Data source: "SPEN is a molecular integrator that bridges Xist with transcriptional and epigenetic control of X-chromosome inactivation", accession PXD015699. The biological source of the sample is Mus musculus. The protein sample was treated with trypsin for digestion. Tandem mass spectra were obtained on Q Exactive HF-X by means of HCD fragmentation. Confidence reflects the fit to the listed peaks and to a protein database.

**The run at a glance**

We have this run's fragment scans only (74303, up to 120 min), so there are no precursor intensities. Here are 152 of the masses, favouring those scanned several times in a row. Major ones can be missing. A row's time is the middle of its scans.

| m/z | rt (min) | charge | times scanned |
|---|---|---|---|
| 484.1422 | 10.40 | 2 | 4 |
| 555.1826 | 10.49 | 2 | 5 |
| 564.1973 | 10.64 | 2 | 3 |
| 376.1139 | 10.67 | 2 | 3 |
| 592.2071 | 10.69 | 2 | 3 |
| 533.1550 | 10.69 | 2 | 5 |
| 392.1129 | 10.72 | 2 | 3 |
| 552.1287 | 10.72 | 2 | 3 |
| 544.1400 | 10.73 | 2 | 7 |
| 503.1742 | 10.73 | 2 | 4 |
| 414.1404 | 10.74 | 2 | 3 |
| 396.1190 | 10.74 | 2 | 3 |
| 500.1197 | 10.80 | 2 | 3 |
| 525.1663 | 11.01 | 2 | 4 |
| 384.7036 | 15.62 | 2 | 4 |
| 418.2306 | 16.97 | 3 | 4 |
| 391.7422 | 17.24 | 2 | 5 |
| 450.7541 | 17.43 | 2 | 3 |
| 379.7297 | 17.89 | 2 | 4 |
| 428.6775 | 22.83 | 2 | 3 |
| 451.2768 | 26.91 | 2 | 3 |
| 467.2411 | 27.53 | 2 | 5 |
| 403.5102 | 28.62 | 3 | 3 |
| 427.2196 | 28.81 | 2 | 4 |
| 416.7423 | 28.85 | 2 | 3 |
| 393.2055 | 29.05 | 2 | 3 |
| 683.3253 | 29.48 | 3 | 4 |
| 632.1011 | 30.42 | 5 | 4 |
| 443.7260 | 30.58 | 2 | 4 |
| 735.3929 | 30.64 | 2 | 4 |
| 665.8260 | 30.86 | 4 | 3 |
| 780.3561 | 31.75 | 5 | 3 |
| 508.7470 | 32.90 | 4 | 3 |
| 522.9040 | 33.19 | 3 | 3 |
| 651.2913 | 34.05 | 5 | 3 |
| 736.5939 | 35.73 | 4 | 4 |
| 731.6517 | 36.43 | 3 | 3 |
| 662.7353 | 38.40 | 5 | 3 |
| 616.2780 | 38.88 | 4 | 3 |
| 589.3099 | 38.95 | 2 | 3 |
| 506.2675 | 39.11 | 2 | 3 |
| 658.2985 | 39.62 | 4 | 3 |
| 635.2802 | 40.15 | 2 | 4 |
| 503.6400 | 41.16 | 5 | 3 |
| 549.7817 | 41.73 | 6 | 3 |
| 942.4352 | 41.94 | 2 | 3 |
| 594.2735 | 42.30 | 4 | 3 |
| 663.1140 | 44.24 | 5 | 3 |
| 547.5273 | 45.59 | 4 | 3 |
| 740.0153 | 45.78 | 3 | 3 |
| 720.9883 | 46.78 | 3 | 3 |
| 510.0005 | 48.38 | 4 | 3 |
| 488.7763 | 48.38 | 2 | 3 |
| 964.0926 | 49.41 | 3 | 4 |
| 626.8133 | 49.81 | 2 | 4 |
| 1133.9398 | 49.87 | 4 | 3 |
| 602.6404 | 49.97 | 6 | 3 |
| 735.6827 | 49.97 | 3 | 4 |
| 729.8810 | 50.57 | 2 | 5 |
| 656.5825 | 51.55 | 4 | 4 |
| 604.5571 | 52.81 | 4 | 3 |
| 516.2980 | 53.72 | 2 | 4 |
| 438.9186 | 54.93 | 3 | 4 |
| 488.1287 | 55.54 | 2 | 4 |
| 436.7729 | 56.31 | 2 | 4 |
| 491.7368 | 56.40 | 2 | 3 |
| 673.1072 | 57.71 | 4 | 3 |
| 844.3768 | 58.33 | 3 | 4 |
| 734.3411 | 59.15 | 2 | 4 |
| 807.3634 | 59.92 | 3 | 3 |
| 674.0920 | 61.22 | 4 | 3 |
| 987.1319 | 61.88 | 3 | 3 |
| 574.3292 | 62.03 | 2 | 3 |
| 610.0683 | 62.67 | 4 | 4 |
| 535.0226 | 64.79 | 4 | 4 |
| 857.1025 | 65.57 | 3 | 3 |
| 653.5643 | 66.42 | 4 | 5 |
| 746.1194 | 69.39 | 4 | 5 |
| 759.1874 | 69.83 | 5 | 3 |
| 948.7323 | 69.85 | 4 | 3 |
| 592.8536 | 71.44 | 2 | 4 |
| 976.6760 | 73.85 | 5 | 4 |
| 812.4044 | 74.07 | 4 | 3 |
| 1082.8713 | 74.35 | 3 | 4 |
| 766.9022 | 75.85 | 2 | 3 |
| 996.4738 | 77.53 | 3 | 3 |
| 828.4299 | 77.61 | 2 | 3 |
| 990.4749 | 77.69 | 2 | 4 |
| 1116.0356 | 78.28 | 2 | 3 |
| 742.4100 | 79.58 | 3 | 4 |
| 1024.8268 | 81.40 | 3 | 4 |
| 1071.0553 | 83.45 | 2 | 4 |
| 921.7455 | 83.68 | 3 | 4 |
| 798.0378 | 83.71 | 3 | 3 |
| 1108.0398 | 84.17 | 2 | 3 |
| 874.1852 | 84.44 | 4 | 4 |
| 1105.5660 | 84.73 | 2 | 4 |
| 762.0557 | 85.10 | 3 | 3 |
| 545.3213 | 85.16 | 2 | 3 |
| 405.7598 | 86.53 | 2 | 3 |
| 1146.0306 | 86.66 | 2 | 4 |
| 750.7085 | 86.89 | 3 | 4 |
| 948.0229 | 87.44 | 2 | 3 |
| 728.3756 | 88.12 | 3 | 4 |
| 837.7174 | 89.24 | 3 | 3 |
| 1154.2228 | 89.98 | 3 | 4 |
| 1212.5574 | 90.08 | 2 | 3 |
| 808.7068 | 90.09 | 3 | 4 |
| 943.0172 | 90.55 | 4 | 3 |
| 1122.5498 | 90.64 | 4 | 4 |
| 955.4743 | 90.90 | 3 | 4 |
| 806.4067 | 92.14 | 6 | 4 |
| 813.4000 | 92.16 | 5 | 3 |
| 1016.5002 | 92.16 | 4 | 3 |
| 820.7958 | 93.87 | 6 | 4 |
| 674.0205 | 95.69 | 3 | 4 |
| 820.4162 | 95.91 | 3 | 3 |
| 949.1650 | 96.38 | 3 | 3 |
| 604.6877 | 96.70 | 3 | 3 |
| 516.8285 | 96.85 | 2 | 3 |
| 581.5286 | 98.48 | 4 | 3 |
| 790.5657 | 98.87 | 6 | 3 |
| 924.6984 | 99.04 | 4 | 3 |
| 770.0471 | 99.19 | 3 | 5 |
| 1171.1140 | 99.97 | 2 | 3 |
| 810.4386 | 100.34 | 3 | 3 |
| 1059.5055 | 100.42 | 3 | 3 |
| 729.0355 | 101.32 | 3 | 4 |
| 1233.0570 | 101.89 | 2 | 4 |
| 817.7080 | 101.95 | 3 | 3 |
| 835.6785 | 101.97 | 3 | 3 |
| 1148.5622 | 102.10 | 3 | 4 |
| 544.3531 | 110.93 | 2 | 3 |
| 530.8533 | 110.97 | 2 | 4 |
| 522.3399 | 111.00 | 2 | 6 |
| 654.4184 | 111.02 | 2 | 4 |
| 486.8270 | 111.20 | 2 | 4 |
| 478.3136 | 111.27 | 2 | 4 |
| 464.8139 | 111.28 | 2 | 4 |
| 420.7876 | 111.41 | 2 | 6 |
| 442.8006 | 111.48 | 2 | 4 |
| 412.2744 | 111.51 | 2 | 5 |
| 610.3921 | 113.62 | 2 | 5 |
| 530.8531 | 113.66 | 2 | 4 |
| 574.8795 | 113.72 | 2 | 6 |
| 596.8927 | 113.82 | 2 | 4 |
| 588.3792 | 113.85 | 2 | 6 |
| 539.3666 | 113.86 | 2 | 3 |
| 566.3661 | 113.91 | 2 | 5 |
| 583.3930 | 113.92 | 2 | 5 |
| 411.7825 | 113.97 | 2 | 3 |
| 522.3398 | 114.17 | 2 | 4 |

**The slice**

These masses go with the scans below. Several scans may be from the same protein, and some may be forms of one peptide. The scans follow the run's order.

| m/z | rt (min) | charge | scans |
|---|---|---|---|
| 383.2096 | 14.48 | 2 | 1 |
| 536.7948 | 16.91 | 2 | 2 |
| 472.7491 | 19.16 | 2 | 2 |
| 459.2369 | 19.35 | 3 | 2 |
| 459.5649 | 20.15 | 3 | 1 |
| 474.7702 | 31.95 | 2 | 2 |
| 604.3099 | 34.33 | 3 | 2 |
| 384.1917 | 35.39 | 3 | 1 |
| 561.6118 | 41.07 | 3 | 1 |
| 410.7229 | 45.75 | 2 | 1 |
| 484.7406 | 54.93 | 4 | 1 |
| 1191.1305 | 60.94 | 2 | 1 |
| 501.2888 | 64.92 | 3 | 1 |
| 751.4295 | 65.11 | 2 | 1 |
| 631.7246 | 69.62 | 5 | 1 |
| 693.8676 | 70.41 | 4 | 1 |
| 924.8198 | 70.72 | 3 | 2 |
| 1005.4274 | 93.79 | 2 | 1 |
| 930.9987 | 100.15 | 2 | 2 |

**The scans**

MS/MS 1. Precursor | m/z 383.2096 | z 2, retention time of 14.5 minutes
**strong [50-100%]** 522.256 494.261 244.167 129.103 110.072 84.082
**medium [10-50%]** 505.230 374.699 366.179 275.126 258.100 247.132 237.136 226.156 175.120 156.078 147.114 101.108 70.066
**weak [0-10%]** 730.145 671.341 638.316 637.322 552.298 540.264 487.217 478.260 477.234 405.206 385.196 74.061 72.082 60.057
What each peak is: [(147.114, "y1"), (244.167, "y2"), (552.298, "y5"), (385.196, "b4"), (522.256, "b5"), (129.103, "y1-H2O"), (226.156, "y2-H2O"), (505.230, "b5-NH3"), (494.261, "a5"), (374.699, "parent-NH3++"), (70.066, "imm P"), (84.082, "imm K-NH3"), (101.108, "imm K"), (110.072, "imm H")]
Likeliest peptide: GRGNHPK (probable)
Source protein: DNA topoisomerase 1 (Top1, Q04750)

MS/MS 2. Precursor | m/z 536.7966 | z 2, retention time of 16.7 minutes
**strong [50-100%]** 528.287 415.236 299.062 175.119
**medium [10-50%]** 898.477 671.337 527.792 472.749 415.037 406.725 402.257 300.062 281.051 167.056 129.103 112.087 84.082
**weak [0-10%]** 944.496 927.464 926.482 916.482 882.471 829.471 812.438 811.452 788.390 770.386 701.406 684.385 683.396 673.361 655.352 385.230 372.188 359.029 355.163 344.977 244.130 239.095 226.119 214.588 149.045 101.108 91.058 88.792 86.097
What each peak is: [(175.119, "y1"), (402.257, "y3"), (701.406, "y6"), (829.471, "y7"), (415.236, "y7++"), (944.496, "y8"), (472.749, "y8++"), (244.130, "b2"), (372.188, "b3"), (671.337, "b6"), (898.477, "b8"), (385.230, "y3-NH3"), (683.396, "y6-H2O"), (684.385, "y6-NH3"), (811.452, "y7-H2O"), (812.438, "y7-NH3"), (406.725, "y7-NH3++"), (926.482, "y8-H2O"), (927.464, "y8-NH3"), (226.119, "b2-H2O"), (355.163, "b3-NH3"), (101.108, "a1"), (527.792, "parent-H2O++"), (528.287, "parent-NH3++"), (84.082, "imm K-NH3"), (86.097, "imm L/I"), (112.087, "imm R-NH3")]
Likeliest peptide: KDQLADARR (secure)
Source protein: DNA topoisomerase 1 (Top1, Q04750)

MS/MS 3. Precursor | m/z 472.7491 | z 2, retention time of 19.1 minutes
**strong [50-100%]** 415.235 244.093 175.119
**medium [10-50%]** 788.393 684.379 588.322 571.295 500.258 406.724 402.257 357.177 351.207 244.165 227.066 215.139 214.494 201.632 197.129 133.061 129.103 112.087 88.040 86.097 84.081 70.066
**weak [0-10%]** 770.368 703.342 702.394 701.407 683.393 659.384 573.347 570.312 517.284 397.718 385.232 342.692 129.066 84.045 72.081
Relative to scan 2, the neutral mass is about 128.10 Da lighter. Recurring here: that scan's y1, y3, y6 and y7++. Shifted by that mass: that scan's b3 to 244.093 (b2 here).
What each peak is: [(175.119, "y1"), (402.257, "y3"), (517.284, "y4"), (588.322, "y5"), (701.407, "y6"), (351.207, "y6++"), (415.235, "y7++"), (244.093, "b2"), (357.177, "b3"), (385.232, "y3-NH3"), (500.258, "y4-NH3"), (570.312, "y5-H2O"), (571.295, "y5-NH3"), (683.393, "y6-H2O"), (684.379, "y6-NH3"), (342.692, "y6-NH3++"), (406.724, "y7-NH3++"), (227.066, "b2-NH3"), (88.040, "a1"), (84.045, "imm Q-NH3"), (86.097, "imm L/I"), (112.087, "imm R-NH3")]
Likeliest peptide: DQLADARR (secure)
Source protein: DNA topoisomerase 1 (Top1, Q04750)

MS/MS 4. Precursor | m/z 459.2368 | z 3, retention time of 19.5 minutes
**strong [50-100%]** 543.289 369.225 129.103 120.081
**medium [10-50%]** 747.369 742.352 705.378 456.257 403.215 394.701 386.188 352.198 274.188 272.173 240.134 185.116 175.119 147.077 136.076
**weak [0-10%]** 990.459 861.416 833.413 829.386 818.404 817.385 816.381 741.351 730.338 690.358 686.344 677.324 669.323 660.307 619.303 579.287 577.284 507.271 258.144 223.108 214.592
What each peak is: [(175.119, "y1"), (272.173, "y2"), (369.225, "y3"), (185.116, "y3++"), (456.257, "y4"), (543.289, "y5"), (690.358, "y6"), (747.369, "y7"), (861.416, "y8"), (990.459, "y9"), (258.144, "b2"), (686.344, "b6"), (833.413, "b7"), (352.198, "y3-NH3"), (240.134, "b2-H2O"), (669.323, "b6-NH3"), (816.381, "b7-NH3"), (120.081, "imm F")]
Likeliest peptide: KEKENGFSSPPR (secure)
Source protein: DNA topoisomerase 1 (Top1, Q04750)

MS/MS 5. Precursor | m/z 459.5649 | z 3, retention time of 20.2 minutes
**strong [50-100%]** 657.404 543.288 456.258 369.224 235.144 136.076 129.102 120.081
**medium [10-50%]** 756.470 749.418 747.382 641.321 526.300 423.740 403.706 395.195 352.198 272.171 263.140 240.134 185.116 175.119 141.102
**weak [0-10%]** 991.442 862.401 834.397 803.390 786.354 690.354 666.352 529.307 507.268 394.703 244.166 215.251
Relative to scan 4, the neutral mass is about 0.98 Da heavier. Shared peaks include scan 4's y1, y2, y3, y3++, y4, y5, y6 and y7. Shifted by that mass: scan 4's b7 to 834.397, y8 to 862.401, y9 to 991.442.
What each peak is: [(175.119, "y1"), (272.171, "y2"), (369.224, "y3"), (185.116, "y3++"), (456.258, "y4"), (543.288, "y5"), (690.354, "y6"), (747.382, "y7"), (862.401, "y8"), (991.442, "y9"), (834.397, "b7"), (352.198, "y3-NH3"), (263.140, "y5-H2O++"), (240.134, "b2-H2O"), (120.081, "imm F")]
Likeliest peptide: KEKEN(deam)GFSSPPR (secure)
Source protein: DNA topoisomerase 1 (Top1, Q04750)

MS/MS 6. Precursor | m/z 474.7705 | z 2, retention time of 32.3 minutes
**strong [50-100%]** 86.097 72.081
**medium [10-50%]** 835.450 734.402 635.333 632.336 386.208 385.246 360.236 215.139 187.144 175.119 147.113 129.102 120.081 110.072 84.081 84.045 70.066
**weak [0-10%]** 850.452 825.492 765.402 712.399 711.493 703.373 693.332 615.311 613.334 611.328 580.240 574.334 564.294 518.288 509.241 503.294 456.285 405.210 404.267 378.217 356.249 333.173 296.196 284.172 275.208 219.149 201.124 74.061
What each peak is: [(147.113, "y1"), (275.208, "y2"), (378.217, "y3"), (564.294, "y4"), (635.333, "y5"), (734.402, "y6"), (835.450, "y7"), (215.139, "b2"), (385.246, "b4"), (129.102, "y1-H2O"), (296.196, "b3-H2O"), (187.144, "a2"), (201.124, "internal-TV"), (72.081, "imm V"), (74.061, "imm T"), (84.081, "imm K-NH3"), (86.097, "imm L/I")]
Likeliest peptide: ITVAWCKK (secure)
Source protein: DNA topoisomerase 1 (Top1, Q04750)

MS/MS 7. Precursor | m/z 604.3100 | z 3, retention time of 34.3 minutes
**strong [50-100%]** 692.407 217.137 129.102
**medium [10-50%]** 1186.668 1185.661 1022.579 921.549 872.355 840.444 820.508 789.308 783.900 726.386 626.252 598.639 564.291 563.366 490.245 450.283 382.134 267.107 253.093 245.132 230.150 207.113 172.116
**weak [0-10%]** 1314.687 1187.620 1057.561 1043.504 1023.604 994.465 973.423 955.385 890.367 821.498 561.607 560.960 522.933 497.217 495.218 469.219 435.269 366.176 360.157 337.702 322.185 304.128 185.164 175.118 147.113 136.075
What each peak is: [(147.113, "y1"), (450.283, "y3"), (563.366, "y4"), (692.407, "y5"), (820.508, "y6"), (921.549, "y7"), (1185.661, "y9"), (1314.687, "y10"), (726.386, "y11++"), (783.900, "y12++"), (522.933, "y12+++"), (840.444, "y13++"), (245.132, "b2"), (360.157, "b3"), (497.217, "b4"), (626.252, "b5"), (890.367, "b7"), (129.102, "y1-H2O"), (337.702, "y5-H2O++"), (872.355, "b7-H2O"), (217.137, "a2"), (469.219, "a4"), (598.639, "parent-NH3+++"), (230.150, "internal-TK"), (253.093, "internal-DH"), (267.107, "internal-HE"), (366.176, "internal-LDH"), (382.134, "internal-DHE"), (495.218, "internal-LDHE"), (136.075, "imm Y"), (1186.668, "y9 isotope")]
Likeliest peptide: MLDHEYTTKEIFRK (secure)
Source protein: DNA topoisomerase 1 (Top1, Q04750)

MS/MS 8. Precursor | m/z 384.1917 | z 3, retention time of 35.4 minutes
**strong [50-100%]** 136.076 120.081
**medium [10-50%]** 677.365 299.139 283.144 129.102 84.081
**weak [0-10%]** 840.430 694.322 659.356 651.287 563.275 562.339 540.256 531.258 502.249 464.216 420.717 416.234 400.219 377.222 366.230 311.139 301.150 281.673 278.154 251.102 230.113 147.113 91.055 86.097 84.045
What each peak is: [(147.113, "y1"), (278.154, "y2"), (377.222, "y3"), (562.339, "y5"), (281.673, "y5++"), (677.365, "y6"), (840.430, "y7"), (420.717, "y7++"), (502.249, "y8++"), (311.139, "b2"), (129.102, "y1-H2O"), (659.356, "y6-H2O"), (283.144, "a2"), (301.150, "internal-DGK"), (400.219, "internal-DGKV"), (416.234, "internal-GKVM"), (464.216, "internal-YDGK"), (84.081, "imm K-NH3"), (120.081, "imm F"), (136.076, "imm Y")]
Likeliest peptide: FYYDGKVMK (secure)
Source protein: DNA topoisomerase 1 (Top1, Q04750)

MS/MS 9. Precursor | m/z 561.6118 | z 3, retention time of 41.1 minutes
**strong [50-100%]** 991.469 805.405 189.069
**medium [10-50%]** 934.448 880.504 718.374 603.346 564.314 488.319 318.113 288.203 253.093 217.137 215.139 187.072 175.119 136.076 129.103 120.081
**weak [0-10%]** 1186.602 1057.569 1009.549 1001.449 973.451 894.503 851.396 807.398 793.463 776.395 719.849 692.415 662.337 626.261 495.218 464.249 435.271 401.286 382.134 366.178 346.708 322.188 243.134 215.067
Relative to scan 7, this peptide measures about 128.09 Da lighter. Recurring here: scan 7's b5. Shifted by that mass: that scan's y3 to 322.188 (y2 here), y4 to 435.271 (y3 here), y5 to 564.314 (y4 here), y6 to 692.415 (y5 here), y7 to 793.463 (y6 here).
What each peak is: [(175.119, "y1"), (322.188, "y2"), (435.271, "y3"), (564.314, "y4"), (692.415, "y5"), (346.708, "y5++"), (793.463, "y6"), (894.503, "y7"), (1057.569, "y8"), (1186.602, "y9"), (662.337, "y10++"), (719.849, "y11++"), (776.395, "y12++"), (626.261, "b5"), (217.137, "a2"), (366.178, "internal-LDH"), (382.134, "internal-DHE"), (495.218, "internal-LDHE"), (120.081, "imm F"), (136.076, "imm Y")]
Likeliest peptide: MLDHEYTTKEIFR (secure)
Source protein: DNA topoisomerase 1 (Top1, Q04750)

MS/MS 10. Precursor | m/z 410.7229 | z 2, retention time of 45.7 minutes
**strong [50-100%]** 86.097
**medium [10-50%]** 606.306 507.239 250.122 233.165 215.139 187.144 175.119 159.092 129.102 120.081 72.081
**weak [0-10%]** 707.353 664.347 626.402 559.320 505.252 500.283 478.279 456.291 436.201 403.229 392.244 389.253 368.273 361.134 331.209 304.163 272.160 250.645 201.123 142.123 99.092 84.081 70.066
Relative to scan 6, this peptide measures about 128.10 Da lighter. Recurring here: that scan's b2. Shifted by that mass: scan 6's y3 to 250.122 (y2 here), y4 to 436.201 (y3 here), y5 to 507.239 (y4 here), y6 to 606.306 (y5 here), y7 to 707.353 (y6 here).
What each peak is: [(250.122, "y2"), (436.201, "y3"), (507.239, "y4"), (606.306, "y5"), (707.353, "y6"), (215.139, "b2"), (129.102, "y1-H2O"), (187.144, "a2"), (201.123, "internal-TV"), (272.160, "internal-TVA"), (361.134, "internal-AWC"), (72.081, "imm V"), (84.081, "imm K-NH3"), (86.097, "imm L/I"), (159.092, "imm W")]
Likeliest peptide: ITVAWCK (secure)
Source protein: DNA topoisomerase 1 (Top1, Q04750)
Further peaks fit a co-eluting peptide: TRVVLGEFGVR [z=3] - y1 175.119, y3 331.209, b4 456.291, y4 478.279, b6 626.402

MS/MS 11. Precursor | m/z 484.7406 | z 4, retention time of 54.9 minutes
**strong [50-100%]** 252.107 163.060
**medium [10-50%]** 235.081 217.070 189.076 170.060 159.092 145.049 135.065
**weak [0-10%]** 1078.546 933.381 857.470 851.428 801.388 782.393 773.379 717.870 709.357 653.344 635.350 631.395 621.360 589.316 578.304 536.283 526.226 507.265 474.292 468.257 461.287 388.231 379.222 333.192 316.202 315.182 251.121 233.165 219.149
What each peak is: [(333.192, "y2"), (461.287, "y3"), (631.395, "y5"), (316.202, "y5++"), (653.344, "y10++"), (717.870, "y11++"), (782.393, "y12++"), (315.182, "y2-H2O"), (709.357, "y11-NH3++"), (773.379, "y12-H2O++"), (159.092, "imm W")]
Likeliest peptide: WWEEERYPEGIKWK (probable)
Source protein: DNA topoisomerase 1 (Top1, Q04750)

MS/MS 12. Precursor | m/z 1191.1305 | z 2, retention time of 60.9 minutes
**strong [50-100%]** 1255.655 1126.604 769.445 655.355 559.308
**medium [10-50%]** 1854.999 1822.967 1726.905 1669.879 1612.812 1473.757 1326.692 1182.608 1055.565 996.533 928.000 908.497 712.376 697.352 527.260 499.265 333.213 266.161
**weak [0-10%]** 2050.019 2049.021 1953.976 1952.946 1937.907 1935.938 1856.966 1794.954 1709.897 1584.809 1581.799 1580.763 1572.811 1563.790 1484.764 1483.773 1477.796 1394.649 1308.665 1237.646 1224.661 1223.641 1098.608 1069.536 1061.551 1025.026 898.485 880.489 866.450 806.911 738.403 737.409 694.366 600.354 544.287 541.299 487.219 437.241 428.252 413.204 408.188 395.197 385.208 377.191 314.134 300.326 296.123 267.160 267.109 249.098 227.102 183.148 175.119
What each peak is: [(333.213, "y3"), (559.308, "y5"), (769.445, "y7"), (898.485, "y8"), (1061.551, "y9"), (1255.655, "y11"), (1326.692, "y12"), (1473.757, "y13"), (1669.879, "y15"), (1726.905, "y16"), (1854.999, "y17"), (928.000, "y17++"), (996.533, "y18++"), (527.260, "b4"), (655.355, "b5"), (712.376, "b6"), (908.497, "b8"), (1055.565, "b9"), (1126.604, "b10"), (1483.773, "b13"), (1612.812, "b14"), (806.911, "b14++"), (1025.026, "b18++"), (541.299, "y5-H2O"), (1237.646, "y11-H2O"), (694.366, "b6-H2O"), (499.265, "a4"), (1098.608, "a10"), (1584.809, "a14"), (1182.608, "parent-NH3++"), (227.102, "internal-EP"), (249.098, "internal-EH-H2O"), (266.161, "internal-HK"), (267.109, "internal-EH"), (296.123, "internal-PES-H2O"), (314.134, "internal-PES"), (413.204, "internal-PESV"), (437.241, "internal-EPLP"), (487.219, "internal-PPYE"), (697.352, "internal-PPYEPL"), (1484.764, "b13 isotope")]
Likeliest peptide: FLEHKGPVFAPPYEPLPESVK (secure)
Source protein: DNA topoisomerase 1 (Top1, Q04750)

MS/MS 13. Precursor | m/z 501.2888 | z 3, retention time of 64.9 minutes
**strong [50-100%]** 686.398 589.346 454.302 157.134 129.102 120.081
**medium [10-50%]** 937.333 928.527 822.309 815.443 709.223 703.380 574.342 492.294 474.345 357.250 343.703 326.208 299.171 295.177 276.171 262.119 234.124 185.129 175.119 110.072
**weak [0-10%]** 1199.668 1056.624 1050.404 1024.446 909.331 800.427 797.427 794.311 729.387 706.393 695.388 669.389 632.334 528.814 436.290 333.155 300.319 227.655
What each peak is: [(175.119, "y1"), (492.294, "y4"), (589.346, "y5"), (295.177, "y5++"), (686.398, "y6"), (343.703, "y6++"), (815.443, "y7"), (928.527, "y8"), (1056.624, "y9"), (528.814, "y9++"), (185.129, "b2"), (299.171, "b3"), (797.427, "y7-H2O"), (157.134, "a2"), (234.124, "internal-NF-CO"), (262.119, "internal-NF"), (276.171, "internal-FK"), (333.155, "internal-ANF"), (120.081, "imm F")]
Likeliest peptide: IANFKIEPPGLFR (secure)
Source protein: DNA topoisomerase 1 (Top1, Q04750)

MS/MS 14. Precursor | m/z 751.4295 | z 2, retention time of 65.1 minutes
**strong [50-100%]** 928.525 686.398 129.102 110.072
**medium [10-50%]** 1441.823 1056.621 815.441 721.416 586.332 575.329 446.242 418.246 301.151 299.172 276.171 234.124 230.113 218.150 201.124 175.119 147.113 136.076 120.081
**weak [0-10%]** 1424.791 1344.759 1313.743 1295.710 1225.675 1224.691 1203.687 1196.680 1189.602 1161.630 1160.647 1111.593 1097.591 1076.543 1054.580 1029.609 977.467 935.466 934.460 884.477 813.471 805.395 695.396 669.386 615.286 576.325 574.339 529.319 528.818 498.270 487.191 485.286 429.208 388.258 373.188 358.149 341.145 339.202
The same neutral mass as scan 13, in a different charge state and at about the same time. The peaks in common include that scan's b3, y1, y6, y7, y8, y9 and y9++.
What each peak is: [(175.119, "y1"), (686.398, "y6"), (815.441, "y7"), (928.525, "y8"), (1056.621, "y9"), (528.818, "y9++"), (1203.687, "y10"), (299.172, "b3"), (446.242, "b4"), (574.339, "b5"), (418.246, "y3-NH3"), (120.081, "imm F"), (529.319, "y9++ isotope")]
Likeliest peptide: IANFKIEPPGLFR (secure)
Source protein: DNA topoisomerase 1 (Top1, Q04750)

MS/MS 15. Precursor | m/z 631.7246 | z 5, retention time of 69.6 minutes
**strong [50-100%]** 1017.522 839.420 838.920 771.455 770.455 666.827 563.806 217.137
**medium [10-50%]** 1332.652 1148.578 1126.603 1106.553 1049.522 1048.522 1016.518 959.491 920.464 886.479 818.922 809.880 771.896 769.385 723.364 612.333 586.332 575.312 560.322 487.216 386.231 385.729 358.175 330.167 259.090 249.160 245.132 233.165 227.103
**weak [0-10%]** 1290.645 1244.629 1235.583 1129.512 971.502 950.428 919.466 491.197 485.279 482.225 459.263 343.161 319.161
Relative to scan 12, this peptide measures about 773.34 Da heavier. Shared peaks include that scan's b10. Moved by the same mass: scan 12's y3 to 1106.553 (y9 here), y5 to 1332.652 (y11 here).
What each peak is: [(319.161, "y3"), (482.225, "y4"), (1106.553, "y9"), (1235.583, "y10"), (1332.652, "y11"), (666.827, "y11++"), (723.364, "y12++"), (771.896, "y13++"), (1126.603, "b10"), (563.806, "b10++"), (612.333, "b11++"), (1016.518, "b18-NH3++"), (233.165, "a2"), (358.175, "internal-PPY"), (487.216, "internal-PPYE")]
Likeliest peptide: FLEHKGPVFAPPYEPLPESVKFYYDGK (probable)
Source protein: DNA topoisomerase 1 (Top1, Q04750)

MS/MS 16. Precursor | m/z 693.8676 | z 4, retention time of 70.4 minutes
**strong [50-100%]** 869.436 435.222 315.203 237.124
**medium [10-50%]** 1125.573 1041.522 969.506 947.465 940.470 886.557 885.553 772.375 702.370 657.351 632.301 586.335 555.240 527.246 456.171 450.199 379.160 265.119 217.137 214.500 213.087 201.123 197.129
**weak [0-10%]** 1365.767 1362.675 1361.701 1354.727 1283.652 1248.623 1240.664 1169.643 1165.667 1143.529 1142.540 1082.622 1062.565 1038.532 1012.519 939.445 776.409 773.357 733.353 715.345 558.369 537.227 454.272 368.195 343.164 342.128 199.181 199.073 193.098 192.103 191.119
What each peak is: [(315.203, "y3"), (657.351, "y6"), (772.375, "y7"), (869.436, "y8"), (435.222, "y8++"), (940.470, "y9"), (1041.522, "y10"), (1283.652, "y12"), (265.119, "b2"), (379.160, "b3"), (450.199, "b4"), (537.227, "b5"), (1248.623, "b11"), (1361.701, "b12"), (201.123, "y2-NH3"), (632.301, "b6-H2O"), (733.353, "b7-H2O"), (237.124, "a2"), (197.129, "internal-VP"), (213.087, "internal-PD"), (342.128, "internal-PDE"), (456.171, "internal-PDEN"), (555.240, "internal-PDENV")]
Likeliest peptide: TYNASITLQQQLKELTAPDENVPAK (secure)
Source protein: DNA topoisomerase 1 (Top1, Q04750)

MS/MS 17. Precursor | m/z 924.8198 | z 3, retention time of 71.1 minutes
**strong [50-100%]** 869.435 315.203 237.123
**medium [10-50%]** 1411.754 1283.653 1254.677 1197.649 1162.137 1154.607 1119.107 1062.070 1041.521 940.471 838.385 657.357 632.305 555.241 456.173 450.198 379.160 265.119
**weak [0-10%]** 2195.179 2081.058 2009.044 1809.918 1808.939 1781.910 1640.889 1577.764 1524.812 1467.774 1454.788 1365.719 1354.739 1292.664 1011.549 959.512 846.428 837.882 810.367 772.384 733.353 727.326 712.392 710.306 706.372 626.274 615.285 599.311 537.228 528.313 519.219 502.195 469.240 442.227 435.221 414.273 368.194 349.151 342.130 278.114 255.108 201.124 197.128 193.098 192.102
Same neutral mass as scan 16, at another charge. The peaks in common include scan 16's y3, y6, y7, y8, y8++, y9, y10 and y12.
What each peak is: [(315.203, "y3"), (414.273, "y4"), (528.313, "y5"), (657.357, "y6"), (772.384, "y7"), (869.435, "y8"), (435.221, "y8++"), (940.471, "y9"), (1041.521, "y10"), (1154.607, "y11"), (1283.653, "y12"), (1411.754, "y13"), (706.372, "y13++"), (1524.812, "y14"), (1011.549, "y18++"), (1062.070, "y19++"), (1162.137, "y21++"), (1197.649, "y22++"), (1254.677, "y23++"), (265.119, "b2"), (379.160, "b3"), (450.198, "b4"), (537.228, "b5"), (201.124, "y2-NH3"), (519.219, "b5-H2O"), (632.305, "b6-H2O"), (733.353, "b7-H2O"), (846.428, "b8-H2O"), (237.123, "a2"), (197.128, "internal-VP"), (278.114, "internal-YN"), (342.130, "internal-PDE"), (349.151, "internal-YNA"), (456.173, "internal-PDEN"), (555.241, "internal-PDENV")]
Likeliest peptide: TYNASITLQQQLKELTAPDENVPAK (secure)
Source protein: DNA topoisomerase 1 (Top1, Q04750)

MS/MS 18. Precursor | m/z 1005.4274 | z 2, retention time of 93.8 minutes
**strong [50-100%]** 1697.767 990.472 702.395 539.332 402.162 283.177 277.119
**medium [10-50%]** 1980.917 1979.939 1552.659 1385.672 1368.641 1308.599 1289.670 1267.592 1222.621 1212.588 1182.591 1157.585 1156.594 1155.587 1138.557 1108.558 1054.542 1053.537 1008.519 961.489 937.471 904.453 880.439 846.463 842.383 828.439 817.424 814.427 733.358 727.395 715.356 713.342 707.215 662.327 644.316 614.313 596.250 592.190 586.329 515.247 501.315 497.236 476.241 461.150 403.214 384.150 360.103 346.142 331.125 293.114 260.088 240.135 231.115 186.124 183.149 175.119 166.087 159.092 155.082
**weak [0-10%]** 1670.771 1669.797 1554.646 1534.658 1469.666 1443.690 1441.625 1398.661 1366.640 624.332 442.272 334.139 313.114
What each peak is: [(166.087, "y1"), (476.241, "b4"), (662.327, "b5"), (733.358, "b6"), (846.463, "b7"), (961.489, "b8"), (1308.599, "b11"), (1552.659, "b13"), (277.119, "y2-H2O"), (240.135, "b2-H2O"), (644.316, "b5-H2O"), (715.356, "b6-H2O"), (828.439, "b7-H2O"), (1534.658, "b13-H2O"), (159.092, "imm W")]
Likeliest peptide: EKFAWAIDMTDEDYEF (secure)
Source protein: DNA topoisomerase 1 (Top1, Q04750)

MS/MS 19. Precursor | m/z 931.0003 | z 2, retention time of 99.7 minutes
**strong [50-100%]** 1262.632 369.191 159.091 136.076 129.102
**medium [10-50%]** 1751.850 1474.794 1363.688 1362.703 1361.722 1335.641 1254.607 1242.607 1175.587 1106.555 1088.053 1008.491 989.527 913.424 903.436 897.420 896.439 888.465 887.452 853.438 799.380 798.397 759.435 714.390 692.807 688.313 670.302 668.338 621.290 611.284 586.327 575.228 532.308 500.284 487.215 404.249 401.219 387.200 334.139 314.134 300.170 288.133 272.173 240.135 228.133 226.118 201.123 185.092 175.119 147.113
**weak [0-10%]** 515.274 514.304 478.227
What each peak is: [(147.113, "y1"), (404.249, "y4"), (532.308, "y5"), (759.435, "y7"), (888.465, "y8"), (989.527, "y9"), (1175.587, "y10"), (1262.632, "y11"), (1361.722, "y12"), (1474.794, "y13"), (201.123, "b2"), (387.200, "b3"), (500.284, "b4"), (129.102, "y1-H2O"), (514.304, "y5-H2O"), (515.274, "y5-NH3"), (369.191, "b3-H2O"), (228.133, "internal-NI"), (272.173, "internal-WL-CO"), (288.133, "internal-TW"), (300.170, "internal-WL"), (401.219, "internal-TWL"), (159.091, "imm W")]
Likeliest peptide: VTWLVSWTENIQGSIK (secure)
Source protein: DNA topoisomerase 1 (Top1, Q04750)

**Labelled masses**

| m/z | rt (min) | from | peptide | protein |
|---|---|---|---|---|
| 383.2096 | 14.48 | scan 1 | GRGNHPK | Top1 |
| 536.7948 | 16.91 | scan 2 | KDQLADARR | Top1 |
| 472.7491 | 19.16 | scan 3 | DQLADARR | Top1 |
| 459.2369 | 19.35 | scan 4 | KEKENGFSSPPR | Top1 |
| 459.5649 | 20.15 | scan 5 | KEKEN(deam)GFSSPPR | Top1 |
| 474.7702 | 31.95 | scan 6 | ITVAWCKK | Top1 |
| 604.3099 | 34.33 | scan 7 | MLDHEYTTKEIFRK | Top1 |
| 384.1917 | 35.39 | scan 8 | FYYDGKVMK | Top1 |
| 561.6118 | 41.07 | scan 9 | MLDHEYTTKEIFR | Top1 |
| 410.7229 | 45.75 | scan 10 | ITVAWCK | Top1 |
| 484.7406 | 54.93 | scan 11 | WWEEERYPEGIKWK | Top1 |
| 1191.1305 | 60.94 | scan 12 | FLEHKGPVFAPPYEPLPESVK | Top1 |
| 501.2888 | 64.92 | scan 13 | IANFKIEPPGLFR | Top1 |
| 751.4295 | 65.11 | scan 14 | IANFKIEPPGLFR | Top1 |
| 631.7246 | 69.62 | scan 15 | FLEHKGPVFAPPYEPLPESVKFYYDGK | Top1 |
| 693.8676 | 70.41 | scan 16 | TYNASITLQQQLKELTAPDENVPAK | Top1 |
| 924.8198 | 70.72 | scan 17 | TYNASITLQQQLKELTAPDENVPAK | Top1 |
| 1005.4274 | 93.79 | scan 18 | EKFAWAIDMTDEDYEF | Top1 |
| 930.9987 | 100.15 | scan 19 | VTWLVSWTENIQGSIK | Top1 |

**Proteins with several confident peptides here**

- Scans 1, 2, 3, 4, 5, 6, 7, 8, 9, 10, 11, 12, 13, 14, 15, 16, 17, 18 and 19: 16 peptides of DNA topoisomerase 1 (Top1, Q04750). These scans cover residues 106-117, 207-250, 265-278, 352-371, 412-427, 593-617, 657-665, 730-737 and 752-767 of its 767 residues.